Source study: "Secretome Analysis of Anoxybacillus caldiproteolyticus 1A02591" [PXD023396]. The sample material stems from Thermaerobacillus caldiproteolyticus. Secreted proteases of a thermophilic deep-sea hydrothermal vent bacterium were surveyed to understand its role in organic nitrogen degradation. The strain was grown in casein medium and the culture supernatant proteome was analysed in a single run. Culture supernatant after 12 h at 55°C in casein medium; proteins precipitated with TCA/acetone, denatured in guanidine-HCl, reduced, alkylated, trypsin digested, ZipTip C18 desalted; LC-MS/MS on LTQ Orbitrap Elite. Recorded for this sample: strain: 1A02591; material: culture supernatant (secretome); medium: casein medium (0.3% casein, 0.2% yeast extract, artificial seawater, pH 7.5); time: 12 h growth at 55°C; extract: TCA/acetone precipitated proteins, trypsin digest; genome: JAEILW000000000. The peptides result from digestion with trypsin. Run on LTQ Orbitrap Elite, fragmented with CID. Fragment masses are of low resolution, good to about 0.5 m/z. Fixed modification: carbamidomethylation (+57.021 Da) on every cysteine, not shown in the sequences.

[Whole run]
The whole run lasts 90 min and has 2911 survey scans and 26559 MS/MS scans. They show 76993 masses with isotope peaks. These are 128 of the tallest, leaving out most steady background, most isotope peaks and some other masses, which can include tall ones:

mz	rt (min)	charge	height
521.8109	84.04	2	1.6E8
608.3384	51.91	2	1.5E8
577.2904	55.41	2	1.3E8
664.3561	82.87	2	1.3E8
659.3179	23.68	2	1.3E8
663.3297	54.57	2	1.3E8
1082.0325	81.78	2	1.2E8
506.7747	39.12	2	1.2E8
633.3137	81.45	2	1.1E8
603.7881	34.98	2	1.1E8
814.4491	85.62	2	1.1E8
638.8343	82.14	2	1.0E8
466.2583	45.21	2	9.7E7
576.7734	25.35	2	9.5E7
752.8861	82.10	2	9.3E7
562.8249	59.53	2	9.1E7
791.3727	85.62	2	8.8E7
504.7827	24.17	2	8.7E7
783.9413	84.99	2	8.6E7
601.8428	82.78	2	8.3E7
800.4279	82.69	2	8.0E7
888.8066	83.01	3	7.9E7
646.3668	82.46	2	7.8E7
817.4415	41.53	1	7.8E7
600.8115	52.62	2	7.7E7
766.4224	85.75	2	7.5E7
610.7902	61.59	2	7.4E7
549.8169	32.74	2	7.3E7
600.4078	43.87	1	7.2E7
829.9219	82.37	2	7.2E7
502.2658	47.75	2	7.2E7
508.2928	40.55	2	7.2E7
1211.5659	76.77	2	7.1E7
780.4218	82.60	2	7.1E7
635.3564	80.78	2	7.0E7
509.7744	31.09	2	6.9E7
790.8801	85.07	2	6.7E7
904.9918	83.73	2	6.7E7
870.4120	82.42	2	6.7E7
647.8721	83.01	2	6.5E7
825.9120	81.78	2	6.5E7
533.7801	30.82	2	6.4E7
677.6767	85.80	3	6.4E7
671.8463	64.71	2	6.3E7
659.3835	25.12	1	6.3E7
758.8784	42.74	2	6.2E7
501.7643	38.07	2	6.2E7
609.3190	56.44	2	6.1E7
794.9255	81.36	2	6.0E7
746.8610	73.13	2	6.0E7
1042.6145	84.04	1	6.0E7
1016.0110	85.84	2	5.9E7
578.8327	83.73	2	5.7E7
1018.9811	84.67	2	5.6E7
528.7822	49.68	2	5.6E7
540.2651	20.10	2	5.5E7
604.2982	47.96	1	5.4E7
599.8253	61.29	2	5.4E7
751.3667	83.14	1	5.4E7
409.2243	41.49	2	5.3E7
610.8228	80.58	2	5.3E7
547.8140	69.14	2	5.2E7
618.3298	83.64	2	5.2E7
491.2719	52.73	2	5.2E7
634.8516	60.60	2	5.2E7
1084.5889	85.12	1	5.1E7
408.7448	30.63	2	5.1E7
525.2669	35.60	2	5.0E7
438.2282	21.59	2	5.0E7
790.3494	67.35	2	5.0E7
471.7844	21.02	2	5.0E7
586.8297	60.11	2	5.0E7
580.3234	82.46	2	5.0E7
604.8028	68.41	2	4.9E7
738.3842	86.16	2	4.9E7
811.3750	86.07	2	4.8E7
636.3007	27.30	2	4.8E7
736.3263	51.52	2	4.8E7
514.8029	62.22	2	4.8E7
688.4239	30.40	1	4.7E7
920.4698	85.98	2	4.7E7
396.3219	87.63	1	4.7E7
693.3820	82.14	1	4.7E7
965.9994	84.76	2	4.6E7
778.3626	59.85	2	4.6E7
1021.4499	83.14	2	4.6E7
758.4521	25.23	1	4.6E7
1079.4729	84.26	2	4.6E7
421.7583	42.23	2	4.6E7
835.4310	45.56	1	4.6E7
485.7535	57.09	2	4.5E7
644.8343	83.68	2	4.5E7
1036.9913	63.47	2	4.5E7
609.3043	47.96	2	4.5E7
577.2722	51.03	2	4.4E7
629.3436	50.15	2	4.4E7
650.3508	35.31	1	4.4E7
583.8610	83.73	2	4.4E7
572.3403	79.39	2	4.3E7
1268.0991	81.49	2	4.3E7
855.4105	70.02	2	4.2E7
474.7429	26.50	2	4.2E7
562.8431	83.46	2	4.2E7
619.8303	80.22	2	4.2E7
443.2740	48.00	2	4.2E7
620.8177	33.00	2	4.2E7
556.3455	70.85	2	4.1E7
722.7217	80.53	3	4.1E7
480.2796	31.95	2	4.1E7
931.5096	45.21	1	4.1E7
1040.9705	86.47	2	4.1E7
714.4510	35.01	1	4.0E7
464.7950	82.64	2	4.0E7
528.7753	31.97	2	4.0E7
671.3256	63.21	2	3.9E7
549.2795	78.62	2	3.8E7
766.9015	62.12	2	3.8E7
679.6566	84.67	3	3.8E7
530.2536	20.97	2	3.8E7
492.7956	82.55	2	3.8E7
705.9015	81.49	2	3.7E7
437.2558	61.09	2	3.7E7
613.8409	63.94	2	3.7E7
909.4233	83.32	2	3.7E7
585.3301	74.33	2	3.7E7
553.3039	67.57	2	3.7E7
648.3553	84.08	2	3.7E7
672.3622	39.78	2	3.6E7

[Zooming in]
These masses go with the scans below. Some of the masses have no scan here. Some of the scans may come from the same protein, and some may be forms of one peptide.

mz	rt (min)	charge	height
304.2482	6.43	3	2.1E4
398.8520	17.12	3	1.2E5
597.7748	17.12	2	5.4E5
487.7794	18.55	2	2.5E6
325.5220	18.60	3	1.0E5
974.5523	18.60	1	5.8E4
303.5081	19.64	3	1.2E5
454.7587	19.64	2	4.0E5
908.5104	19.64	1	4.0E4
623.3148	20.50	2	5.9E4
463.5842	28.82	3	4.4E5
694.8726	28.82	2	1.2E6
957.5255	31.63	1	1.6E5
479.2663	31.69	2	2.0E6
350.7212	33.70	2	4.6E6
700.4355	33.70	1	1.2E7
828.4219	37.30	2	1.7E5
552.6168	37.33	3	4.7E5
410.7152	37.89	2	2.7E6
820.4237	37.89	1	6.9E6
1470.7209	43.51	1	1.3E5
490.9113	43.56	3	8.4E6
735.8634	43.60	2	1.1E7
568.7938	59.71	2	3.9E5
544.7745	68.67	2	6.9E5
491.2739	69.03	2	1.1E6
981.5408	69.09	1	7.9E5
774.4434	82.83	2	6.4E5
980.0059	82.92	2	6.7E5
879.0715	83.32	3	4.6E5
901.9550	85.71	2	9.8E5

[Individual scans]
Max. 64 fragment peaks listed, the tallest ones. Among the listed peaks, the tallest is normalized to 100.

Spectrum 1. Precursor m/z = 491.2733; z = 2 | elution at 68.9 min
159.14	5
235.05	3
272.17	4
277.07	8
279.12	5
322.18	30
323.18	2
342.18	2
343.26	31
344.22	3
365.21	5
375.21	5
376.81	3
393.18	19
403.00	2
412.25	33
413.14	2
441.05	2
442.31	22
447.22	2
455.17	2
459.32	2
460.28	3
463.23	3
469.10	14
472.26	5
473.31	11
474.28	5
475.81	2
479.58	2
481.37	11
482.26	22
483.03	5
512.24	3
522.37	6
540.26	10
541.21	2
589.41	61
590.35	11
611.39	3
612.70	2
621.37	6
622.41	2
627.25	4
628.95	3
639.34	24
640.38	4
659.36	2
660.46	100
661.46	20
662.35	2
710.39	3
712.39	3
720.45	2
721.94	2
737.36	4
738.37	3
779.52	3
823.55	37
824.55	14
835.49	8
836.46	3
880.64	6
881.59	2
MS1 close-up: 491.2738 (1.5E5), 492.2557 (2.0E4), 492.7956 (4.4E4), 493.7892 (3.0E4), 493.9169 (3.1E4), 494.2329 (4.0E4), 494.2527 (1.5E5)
Fragment matches: {"343.26": "y3+", "442.31": "y4+", "589.41": "y5+", "660.46": "y6+", "823.55": "y7+", "412.25": "y7++", "880.64": "y8+", "159.14": "b2+", "322.18": "b3+", "393.18": "b4+", "540.26": "b5+", "639.34": "b6+", "835.49": "b8+", "375.21": "b4-H2O+", "522.37": "b5-H2O+", "621.37": "b6-H2O+", "365.21": "a4+", "512.24": "a5+", "611.39": "a6+", "482.26": "prec-H2O++", "541.21": "b5+ isotope", "590.35": "y5+ isotope", "622.41": "b6-H2O+ isotope", "640.38": "b6+ isotope", "661.46": "y6+ isotope", "824.55": "y7+ isotope", "836.46": "b8+ isotope", "881.59": "y8+ isotope"}
Peptide: TGYAFVPVK
Estimated confidence: 0.99

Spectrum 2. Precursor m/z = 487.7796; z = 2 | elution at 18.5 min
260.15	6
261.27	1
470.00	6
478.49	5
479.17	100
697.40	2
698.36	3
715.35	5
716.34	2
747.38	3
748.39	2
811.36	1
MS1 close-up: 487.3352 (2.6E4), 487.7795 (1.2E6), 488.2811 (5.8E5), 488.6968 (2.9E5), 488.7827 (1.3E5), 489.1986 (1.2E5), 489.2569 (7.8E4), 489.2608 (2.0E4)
Fragment matches: {"260.15": "y2+", "747.38": "y6+", "715.35": "b6+", "697.40": "b6-H2O+", "698.36": "b6-NH3+", "811.36": "b7-NH3+", "479.17": "prec-H2O++", "716.34": "b6+ isotope", "748.39": "y6+ isotope"}
Peptide: QVTKEEIK
Estimated confidence: 0.90

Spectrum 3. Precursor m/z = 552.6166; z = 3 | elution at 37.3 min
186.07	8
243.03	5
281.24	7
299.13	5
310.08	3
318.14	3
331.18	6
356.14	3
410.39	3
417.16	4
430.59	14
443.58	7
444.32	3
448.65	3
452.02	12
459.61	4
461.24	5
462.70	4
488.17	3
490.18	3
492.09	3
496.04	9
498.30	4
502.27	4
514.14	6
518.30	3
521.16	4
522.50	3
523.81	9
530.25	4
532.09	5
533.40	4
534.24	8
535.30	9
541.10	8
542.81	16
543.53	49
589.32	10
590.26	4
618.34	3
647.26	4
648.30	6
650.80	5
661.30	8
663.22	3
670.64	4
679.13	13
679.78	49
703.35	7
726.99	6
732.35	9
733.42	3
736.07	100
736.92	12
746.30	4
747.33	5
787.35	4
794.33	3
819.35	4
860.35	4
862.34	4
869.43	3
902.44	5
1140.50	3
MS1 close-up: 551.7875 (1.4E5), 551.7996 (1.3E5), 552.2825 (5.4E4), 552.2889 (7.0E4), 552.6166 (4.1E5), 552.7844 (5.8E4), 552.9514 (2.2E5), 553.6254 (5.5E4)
Fragment matches: {"331.18": "y3+", "444.32": "y4+", "661.30": "y6+", "732.35": "y7+", "869.43": "y8+", "650.80": "y12++", "679.78": "y13++", "736.07": "y14++", "186.07": "b2+", "299.13": "b3+", "356.14": "b4+", "787.35": "b8+", "462.70": "b9++", "281.24": "b3-H2O+", "733.42": "y7+ isotope"}
Peptide: GKLGGTCLHAGCIPSK
Estimated confidence: 0.99

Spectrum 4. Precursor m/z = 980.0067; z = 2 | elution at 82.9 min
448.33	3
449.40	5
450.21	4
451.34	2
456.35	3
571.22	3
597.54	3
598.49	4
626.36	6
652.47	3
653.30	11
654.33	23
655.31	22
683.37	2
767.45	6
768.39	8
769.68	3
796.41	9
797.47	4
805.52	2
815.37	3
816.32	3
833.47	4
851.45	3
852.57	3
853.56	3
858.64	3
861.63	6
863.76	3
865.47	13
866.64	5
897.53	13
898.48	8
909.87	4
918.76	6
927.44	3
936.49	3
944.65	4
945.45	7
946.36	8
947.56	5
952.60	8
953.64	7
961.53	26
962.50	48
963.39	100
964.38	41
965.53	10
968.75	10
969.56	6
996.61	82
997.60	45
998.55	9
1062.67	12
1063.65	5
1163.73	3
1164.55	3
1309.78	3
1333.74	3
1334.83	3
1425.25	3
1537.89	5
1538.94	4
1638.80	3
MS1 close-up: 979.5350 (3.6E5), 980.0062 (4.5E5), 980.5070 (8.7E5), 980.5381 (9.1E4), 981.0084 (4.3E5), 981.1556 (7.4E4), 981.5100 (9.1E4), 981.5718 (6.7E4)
Fragment matches: {"963.39": "y9+", "1062.67": "y10+", "1333.74": "y13+", "456.35": "b4+", "626.36": "b6+", "683.37": "b7+", "796.41": "b8+", "897.53": "b9+", "996.61": "b10+", "1309.78": "b13+", "1537.89": "b15+", "1638.80": "b16+", "945.45": "y9-H2O+", "946.36": "y9-NH3+", "598.49": "a6+", "768.39": "a8+", "797.47": "b8+ isotope", "898.48": "b9+ isotope", "964.38": "y9+ isotope", "997.60": "b10+ isotope", "1063.65": "y10+ isotope", "1334.83": "y13+ isotope", "1538.94": "b15+ isotope"}
Peptide: RVAEGLGLTVPSEDLTTNS
Estimated confidence: 0.99

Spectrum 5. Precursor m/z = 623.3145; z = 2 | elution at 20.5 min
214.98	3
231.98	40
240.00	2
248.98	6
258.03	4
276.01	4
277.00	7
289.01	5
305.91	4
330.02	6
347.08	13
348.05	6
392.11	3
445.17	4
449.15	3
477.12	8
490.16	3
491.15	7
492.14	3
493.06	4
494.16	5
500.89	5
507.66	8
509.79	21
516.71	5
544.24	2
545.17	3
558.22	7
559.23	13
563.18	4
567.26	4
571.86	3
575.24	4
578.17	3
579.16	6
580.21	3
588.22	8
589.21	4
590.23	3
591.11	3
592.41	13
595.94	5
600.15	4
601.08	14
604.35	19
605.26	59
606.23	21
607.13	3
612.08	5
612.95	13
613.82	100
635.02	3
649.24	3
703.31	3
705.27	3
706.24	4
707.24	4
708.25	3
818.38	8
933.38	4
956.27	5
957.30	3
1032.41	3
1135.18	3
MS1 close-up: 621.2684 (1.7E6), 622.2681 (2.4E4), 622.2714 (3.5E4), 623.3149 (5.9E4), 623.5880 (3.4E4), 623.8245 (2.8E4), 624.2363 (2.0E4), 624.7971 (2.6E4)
Fragment matches: none
Peptide: no reliable match

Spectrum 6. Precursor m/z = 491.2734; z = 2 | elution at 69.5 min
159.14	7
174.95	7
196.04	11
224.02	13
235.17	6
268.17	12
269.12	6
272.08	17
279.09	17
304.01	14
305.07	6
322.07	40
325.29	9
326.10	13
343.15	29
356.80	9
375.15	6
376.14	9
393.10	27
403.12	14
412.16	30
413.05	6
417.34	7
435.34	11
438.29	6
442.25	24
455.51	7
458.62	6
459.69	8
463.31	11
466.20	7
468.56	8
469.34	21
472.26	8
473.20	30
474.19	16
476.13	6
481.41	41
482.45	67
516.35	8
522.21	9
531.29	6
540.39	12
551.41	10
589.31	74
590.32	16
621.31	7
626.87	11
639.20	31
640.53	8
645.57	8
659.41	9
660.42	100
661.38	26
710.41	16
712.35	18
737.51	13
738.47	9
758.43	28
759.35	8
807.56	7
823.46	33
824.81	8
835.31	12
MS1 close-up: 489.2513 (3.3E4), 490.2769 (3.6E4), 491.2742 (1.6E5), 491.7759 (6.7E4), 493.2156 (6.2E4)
Same precursor as scan 1. Recurring here: scan 1's b6+, b8+, y3+, y4+, y5+, y6+, y7+ and y7++.
Fragment matches: {"343.15": "y3+", "442.25": "y4+", "589.31": "y5+", "660.42": "y6+", "823.46": "y7+", "412.16": "y7++", "159.14": "b2+", "322.07": "b3+", "393.10": "b4+", "639.20": "b6+", "835.31": "b8+", "304.01": "b3-H2O+", "375.15": "b4-H2O+", "522.21": "b5-H2O+", "621.31": "b6-H2O+", "482.45": "prec-H2O++", "590.32": "y5+ isotope", "661.38": "y6+ isotope"}
Peptide: TGYAFVPVK
Estimated confidence: 0.99

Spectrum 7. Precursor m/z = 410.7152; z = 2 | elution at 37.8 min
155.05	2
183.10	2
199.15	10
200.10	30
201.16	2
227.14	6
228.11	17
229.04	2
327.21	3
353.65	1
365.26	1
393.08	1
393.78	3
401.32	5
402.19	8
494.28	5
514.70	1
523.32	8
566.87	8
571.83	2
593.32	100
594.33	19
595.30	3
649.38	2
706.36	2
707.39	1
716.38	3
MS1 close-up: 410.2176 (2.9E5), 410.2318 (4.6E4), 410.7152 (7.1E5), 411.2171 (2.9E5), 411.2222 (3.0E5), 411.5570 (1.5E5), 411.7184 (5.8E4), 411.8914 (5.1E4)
Fragment matches: {"365.26": "y3+", "494.28": "y4+", "593.32": "y5+", "706.36": "y6+", "228.11": "b2+", "327.21": "b3+", "200.10": "a2+", "594.33": "y5+ isotope", "707.39": "y6+ isotope"}
Peptide: NIVESMK
Estimated confidence: 0.95

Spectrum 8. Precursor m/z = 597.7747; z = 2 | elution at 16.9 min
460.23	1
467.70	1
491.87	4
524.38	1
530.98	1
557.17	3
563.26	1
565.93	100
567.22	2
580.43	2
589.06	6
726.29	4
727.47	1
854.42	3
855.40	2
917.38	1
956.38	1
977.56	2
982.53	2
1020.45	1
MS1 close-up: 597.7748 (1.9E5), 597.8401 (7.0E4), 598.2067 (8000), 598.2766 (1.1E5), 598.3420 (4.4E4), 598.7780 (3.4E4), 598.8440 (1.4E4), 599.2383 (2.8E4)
Fragment matches: none
Peptide: LM(ox)SEEERER
Estimated confidence: 0.90

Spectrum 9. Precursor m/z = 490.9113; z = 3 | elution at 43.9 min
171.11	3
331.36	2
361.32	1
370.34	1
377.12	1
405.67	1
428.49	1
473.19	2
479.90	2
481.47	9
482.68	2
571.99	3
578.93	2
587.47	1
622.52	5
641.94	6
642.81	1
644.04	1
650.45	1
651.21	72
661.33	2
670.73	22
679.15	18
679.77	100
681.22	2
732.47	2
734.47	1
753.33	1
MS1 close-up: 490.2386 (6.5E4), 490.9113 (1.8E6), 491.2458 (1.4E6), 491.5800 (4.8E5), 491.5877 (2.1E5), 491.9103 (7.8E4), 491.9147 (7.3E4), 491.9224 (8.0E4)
Against scan 3, the neutral mass is about 185.12 Da lighter. The peaks in common include scan 3's y7+, y12++ and y13++. Moved by the same mass: scan 3's b4+ to 171.11 (b2+ here).
Fragment matches: {"732.47": "y7+", "571.99": "y10++", "622.52": "y11++", "651.21": "y12++", "679.77": "y13++", "171.11": "b2+", "641.94": "y12-H2O++", "670.73": "y13-H2O++ or y13-NH3++"}
Peptide: LGGTCLHAGCIPSK
Estimated confidence: 0.99

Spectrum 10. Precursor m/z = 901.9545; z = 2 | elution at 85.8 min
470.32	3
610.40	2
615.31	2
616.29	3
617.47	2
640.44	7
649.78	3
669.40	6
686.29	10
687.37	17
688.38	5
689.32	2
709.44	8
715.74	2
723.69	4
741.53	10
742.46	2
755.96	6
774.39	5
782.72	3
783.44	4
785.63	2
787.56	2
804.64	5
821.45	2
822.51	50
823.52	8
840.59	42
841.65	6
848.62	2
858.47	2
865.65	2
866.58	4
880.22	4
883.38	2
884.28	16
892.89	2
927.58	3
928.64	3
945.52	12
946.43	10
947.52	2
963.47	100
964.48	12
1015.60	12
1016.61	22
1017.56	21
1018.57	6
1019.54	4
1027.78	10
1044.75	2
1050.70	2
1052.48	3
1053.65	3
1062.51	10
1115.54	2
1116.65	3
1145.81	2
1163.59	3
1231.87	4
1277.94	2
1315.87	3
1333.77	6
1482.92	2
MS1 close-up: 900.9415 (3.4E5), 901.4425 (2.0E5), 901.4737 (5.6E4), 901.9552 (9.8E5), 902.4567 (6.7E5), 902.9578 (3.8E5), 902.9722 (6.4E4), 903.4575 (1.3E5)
Against scan 4, this peptide measures about 156.10 Da lighter. Recurring here: scan 4's y9+, y10+ and y13+. Moved by the same mass: that scan's b6+ to 470.32 (b5+ here), b8+ to 640.44 (b7+ here), b9+ to 741.53 (b8+ here), b10+ to 840.59 (b9+ here), b16+ to 1482.92 (b15+ here).
Fragment matches: {"866.58": "y8+", "963.47": "y9+", "1062.51": "y10+", "1163.59": "y11+", "1333.77": "y13+", "470.32": "b5+", "640.44": "b7+", "741.53": "b8+", "840.59": "b9+", "1482.92": "b15+", "945.52": "y9-H2O+", "822.51": "b9-H2O+", "742.46": "b8+ isotope", "823.52": "b9-H2O+ isotope", "841.65": "b9+ isotope", "964.48": "y9+ isotope"}
Peptide: VAEGLGLTVPSEDLTTNS
Estimated confidence: 0.90

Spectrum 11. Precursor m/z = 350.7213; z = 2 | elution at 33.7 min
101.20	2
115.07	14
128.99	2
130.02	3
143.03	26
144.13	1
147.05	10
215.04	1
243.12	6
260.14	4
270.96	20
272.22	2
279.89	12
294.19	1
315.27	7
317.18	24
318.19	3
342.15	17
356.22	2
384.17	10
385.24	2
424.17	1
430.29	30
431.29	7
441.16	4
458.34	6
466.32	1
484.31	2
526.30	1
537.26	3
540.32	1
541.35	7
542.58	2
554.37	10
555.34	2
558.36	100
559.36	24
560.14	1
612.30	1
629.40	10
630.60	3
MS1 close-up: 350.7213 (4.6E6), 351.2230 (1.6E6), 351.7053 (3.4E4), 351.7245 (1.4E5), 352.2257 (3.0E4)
Fragment matches: {"147.05": "y1+", "260.14": "y2+", "317.18": "y3+", "430.29": "y4+", "558.36": "y5+", "279.89": "y5++", "629.40": "y6+", "315.27": "y6++", "143.03": "b2+", "270.96": "b3+", "384.17": "b4+", "441.16": "b5+", "554.37": "b6+", "128.99": "y1-H2O+", "130.02": "y1-NH3+", "541.35": "y5-NH3+", "537.26": "b6-NH3+", "115.07": "a2+", "356.22": "a4+", "385.24": "b4+ isotope", "431.29": "y4+ isotope", "555.34": "b6+ isotope", "559.36": "y5+ isotope", "630.60": "y6+ isotope"}
Peptide: AAQLGIK
Estimated confidence: 0.99

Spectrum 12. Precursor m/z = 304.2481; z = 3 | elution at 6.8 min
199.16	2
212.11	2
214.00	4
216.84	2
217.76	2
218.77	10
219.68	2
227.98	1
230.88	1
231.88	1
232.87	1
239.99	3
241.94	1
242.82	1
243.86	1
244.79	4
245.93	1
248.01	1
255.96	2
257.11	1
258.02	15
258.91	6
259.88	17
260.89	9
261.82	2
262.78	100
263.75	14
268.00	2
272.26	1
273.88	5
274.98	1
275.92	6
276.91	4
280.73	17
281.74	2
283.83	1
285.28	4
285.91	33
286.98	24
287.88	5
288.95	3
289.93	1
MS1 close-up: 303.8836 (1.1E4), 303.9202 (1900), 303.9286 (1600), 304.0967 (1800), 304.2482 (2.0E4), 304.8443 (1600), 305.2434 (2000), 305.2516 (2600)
Fragment matches: none
Peptide: unassigned

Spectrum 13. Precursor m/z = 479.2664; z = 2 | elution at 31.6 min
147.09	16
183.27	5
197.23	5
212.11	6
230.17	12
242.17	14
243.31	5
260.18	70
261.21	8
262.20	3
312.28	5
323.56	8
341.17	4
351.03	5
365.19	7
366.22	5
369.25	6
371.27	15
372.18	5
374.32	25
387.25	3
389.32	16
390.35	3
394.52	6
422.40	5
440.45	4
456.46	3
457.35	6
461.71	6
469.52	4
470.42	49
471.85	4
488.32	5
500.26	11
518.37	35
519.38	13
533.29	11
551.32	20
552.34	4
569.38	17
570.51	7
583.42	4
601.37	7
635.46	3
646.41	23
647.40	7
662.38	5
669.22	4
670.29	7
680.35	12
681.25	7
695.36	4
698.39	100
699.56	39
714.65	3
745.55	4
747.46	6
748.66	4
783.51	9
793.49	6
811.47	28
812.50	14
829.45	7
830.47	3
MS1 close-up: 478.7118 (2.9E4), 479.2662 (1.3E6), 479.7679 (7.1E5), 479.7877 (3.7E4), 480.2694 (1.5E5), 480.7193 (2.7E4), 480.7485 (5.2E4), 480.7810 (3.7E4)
Against scan 2, this peptide measures about 17.03 Da lighter. The peaks in common include that scan's y2+ and y6+. Moved by the same mass: that scan's b6+ to 698.39.
Fragment matches: {"147.09": "y1+", "260.18": "y2+", "389.32": "y3+", "518.37": "y4+", "646.41": "y5+", "747.46": "y6+", "374.32": "y6++", "312.28": "b3+", "569.38": "b5+", "698.39": "b6+", "811.47": "b7+", "242.17": "y2-H2O+", "371.27": "y3-H2O+", "500.26": "y4-H2O+", "551.32": "b5-H2O+", "680.35": "b6-H2O+", "793.49": "b7-H2O+", "783.51": "a7+", "470.42": "prec-H2O++", "390.35": "y3+ isotope", "519.38": "y4+ isotope", "570.51": "b5+ isotope", "647.40": "y5+ isotope", "681.25": "b6-H2O+ isotope", "699.56": "b6+ isotope", "812.50": "b7+ isotope"}
Peptide: (pyro)-QVTKEEIK
Estimated confidence: 0.99

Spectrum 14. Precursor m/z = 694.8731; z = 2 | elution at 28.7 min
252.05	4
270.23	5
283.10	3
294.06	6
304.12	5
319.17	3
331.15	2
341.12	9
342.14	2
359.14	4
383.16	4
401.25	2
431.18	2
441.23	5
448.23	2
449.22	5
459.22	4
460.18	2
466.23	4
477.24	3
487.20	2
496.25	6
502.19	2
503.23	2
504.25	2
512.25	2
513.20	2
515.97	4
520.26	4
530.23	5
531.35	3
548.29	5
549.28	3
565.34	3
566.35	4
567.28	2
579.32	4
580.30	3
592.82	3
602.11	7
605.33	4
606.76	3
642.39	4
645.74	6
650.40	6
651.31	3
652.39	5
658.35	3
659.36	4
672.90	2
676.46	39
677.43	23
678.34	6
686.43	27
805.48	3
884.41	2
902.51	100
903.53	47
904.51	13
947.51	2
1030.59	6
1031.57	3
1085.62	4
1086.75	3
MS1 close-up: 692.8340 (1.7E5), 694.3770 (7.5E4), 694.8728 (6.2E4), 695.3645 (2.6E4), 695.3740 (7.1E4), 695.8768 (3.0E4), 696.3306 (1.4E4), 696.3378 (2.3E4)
Fragment matches: {"304.12": "y2+", "504.25": "y4+", "605.33": "y5+", "805.48": "y7+", "902.51": "y8+", "1030.59": "y9+", "359.14": "b4+", "1085.62": "b11+", "884.41": "y8-H2O+", "270.23": "b3-H2O+", "341.12": "b4-H2O+", "566.35": "b6-H2O+", "331.15": "a4+", "903.53": "y8+ isotope", "1031.57": "y9+ isotope", "1086.75": "b11+ isotope"}
Peptide: VSTAKPSITAEER
Estimated confidence: 0.99

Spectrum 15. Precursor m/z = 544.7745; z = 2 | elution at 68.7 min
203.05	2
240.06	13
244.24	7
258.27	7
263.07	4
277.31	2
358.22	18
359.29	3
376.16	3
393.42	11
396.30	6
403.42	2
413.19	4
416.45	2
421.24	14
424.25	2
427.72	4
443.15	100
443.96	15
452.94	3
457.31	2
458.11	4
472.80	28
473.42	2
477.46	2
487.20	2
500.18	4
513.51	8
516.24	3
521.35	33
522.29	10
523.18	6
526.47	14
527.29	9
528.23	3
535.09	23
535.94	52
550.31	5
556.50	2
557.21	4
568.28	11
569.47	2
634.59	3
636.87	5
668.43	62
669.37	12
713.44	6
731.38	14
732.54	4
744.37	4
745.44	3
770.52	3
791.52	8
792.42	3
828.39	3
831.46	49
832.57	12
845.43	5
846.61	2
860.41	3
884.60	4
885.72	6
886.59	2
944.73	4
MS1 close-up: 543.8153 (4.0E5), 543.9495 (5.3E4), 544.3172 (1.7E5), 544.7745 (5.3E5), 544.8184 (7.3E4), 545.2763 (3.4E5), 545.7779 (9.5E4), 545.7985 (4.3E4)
Fragment matches: {"244.24": "y2+", "358.22": "y3+", "521.35": "y4+", "668.43": "y5+", "831.46": "y6+", "472.80": "y7++", "258.27": "b3+", "421.24": "b4+", "568.28": "b5+", "731.38": "b6+", "845.43": "b7+", "240.06": "b3-H2O+", "550.31": "b5-H2O+", "713.44": "b6-H2O+", "828.39": "b7-NH3+", "535.94": "prec-H2O++", "359.29": "y3+ isotope", "522.29": "y4+ isotope", "569.47": "b5+ isotope", "669.37": "y5+ isotope", "732.54": "b6+ isotope", "832.57": "y6+ isotope", "846.61": "b7+ isotope"}
Peptide: GSLYFYNPK
Estimated confidence: 0.99

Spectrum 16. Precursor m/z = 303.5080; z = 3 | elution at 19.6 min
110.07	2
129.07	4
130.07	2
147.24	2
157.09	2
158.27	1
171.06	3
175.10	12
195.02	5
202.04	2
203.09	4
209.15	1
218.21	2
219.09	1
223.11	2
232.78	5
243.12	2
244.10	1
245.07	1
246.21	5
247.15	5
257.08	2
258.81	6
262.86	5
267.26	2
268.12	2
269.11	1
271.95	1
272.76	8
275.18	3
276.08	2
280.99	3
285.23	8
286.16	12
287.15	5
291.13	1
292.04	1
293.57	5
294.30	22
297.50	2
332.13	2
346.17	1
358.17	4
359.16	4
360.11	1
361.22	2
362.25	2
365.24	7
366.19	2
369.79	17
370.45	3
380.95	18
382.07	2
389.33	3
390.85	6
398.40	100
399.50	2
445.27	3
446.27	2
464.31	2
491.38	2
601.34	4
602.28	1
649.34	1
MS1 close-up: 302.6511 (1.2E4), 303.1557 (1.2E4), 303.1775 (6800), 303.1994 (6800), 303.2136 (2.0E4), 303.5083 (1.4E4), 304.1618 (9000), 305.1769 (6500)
Fragment matches: {"365.24": "y3+", "464.31": "y4+", "232.78": "y4++", "601.34": "y5+", "369.79": "y6++", "398.40": "y7++", "171.06": "b2+", "445.27": "b4+", "223.11": "b4++", "272.76": "b5++", "129.07": "y1-H2O+", "366.19": "y3+ isotope", "602.28": "y5+ isotope"}
Peptide: IGHHVFAK
Estimated confidence: 0.99

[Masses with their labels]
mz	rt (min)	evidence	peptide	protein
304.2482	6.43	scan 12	unassigned	-
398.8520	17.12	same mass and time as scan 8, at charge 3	LM(ox)SEEERER	Catalase (A0A7V9Z7W0)
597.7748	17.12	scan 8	LM(ox)SEEERER	Catalase (A0A7V9Z7W0)
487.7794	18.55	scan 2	QVTKEEIK	Catalase (A0A7V9Z7W0)
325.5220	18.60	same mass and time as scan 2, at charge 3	QVTKEEIK	Catalase (A0A7V9Z7W0)
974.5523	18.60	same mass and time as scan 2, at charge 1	QVTKEEIK	Catalase (A0A7V9Z7W0)
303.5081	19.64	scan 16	IGHHVFAK	Spore germination cell wall hydrolase CwlJ-like protein (A0A7W0C074)
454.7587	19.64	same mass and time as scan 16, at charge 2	IGHHVFAK	Spore germination cell wall hydrolase CwlJ-like protein (A0A7W0C074)
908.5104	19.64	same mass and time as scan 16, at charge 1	IGHHVFAK	Spore germination cell wall hydrolase CwlJ-like protein (A0A7W0C074)
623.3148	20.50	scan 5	unassigned	-
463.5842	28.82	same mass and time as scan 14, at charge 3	VSTAKPSITAEER	Spore germination cell wall hydrolase CwlJ-like protein (A0A7W0C074)
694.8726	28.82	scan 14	VSTAKPSITAEER	Spore germination cell wall hydrolase CwlJ-like protein (A0A7W0C074)
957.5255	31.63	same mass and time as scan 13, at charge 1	(pyro)-QVTKEEIK	Catalase (A0A7V9Z7W0)
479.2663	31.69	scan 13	(pyro)-QVTKEEIK	Catalase (A0A7V9Z7W0)
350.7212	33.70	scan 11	AAQLGIK	Dihydrolipoyl dehydrogenase (A0A7W0BYF8)
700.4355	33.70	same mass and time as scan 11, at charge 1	AAQLGIK	Dihydrolipoyl dehydrogenase (A0A7W0BYF8)
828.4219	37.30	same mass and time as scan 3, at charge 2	GKLGGTCLHAGCIPSK	Dihydrolipoyl dehydrogenase (A0A7W0BYF8)
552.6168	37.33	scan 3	GKLGGTCLHAGCIPSK	Dihydrolipoyl dehydrogenase (A0A7W0BYF8)
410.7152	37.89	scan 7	NIVESMK	Catalase (A0A7V9Z7W0)
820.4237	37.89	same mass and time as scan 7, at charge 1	NIVESMK	Catalase (A0A7V9Z7W0)
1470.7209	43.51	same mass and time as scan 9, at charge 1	LGGTCLHAGCIPSK	Dihydrolipoyl dehydrogenase (A0A7W0BYF8)
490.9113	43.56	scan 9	LGGTCLHAGCIPSK	Dihydrolipoyl dehydrogenase (A0A7W0BYF8)
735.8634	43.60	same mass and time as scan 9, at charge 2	LGGTCLHAGCIPSK	Dihydrolipoyl dehydrogenase (A0A7W0BYF8)
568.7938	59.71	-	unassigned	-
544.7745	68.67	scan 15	GSLYFYNPK	Spore germination cell wall hydrolase CwlJ-like protein (A0A7W0C074)
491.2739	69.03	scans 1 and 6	TGYAFVPVK	Spore germination cell wall hydrolase CwlJ-like protein (A0A7W0C074)
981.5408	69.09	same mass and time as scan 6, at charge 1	TGYAFVPVK	Spore germination cell wall hydrolase CwlJ-like protein (A0A7W0C074)
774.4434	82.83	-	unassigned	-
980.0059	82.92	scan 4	RVAEGLGLTVPSEDLTTNS	Catalase (A0A7V9Z7W0)
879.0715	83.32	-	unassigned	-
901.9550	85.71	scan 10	VAEGLGLTVPSEDLTTNS	Catalase (A0A7V9Z7W0)

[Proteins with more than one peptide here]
- Scans 1, 6, 14, 15 and 16: 4 peptides of Spore germination cell wall hydrolase CwlJ-like protein (HNR31_003248, A0A7W0C074, Thermaerobacillus caldiproteolyticus). These scans cover residues 84-96, 146-154, 184-192 and 208-215 of its 215 residues.
- Scans 2, 4, 7, 8, 10 and 13: 5 peptides of Catalase (HNR31_002477, A0A7V9Z7W0, Thermaerobacillus caldiproteolyticus). These scans cover residues 426-434, 438-452 and 469-487 of its 487 residues.
- Scans 3, 9 and 11: 3 peptides of Dihydrolipoyl dehydrogenase (HNR31_000138, A0A7W0BYF8, Thermaerobacillus caldiproteolyticus). These scans cover residues 23-29 and 36-51 of its 473 residues.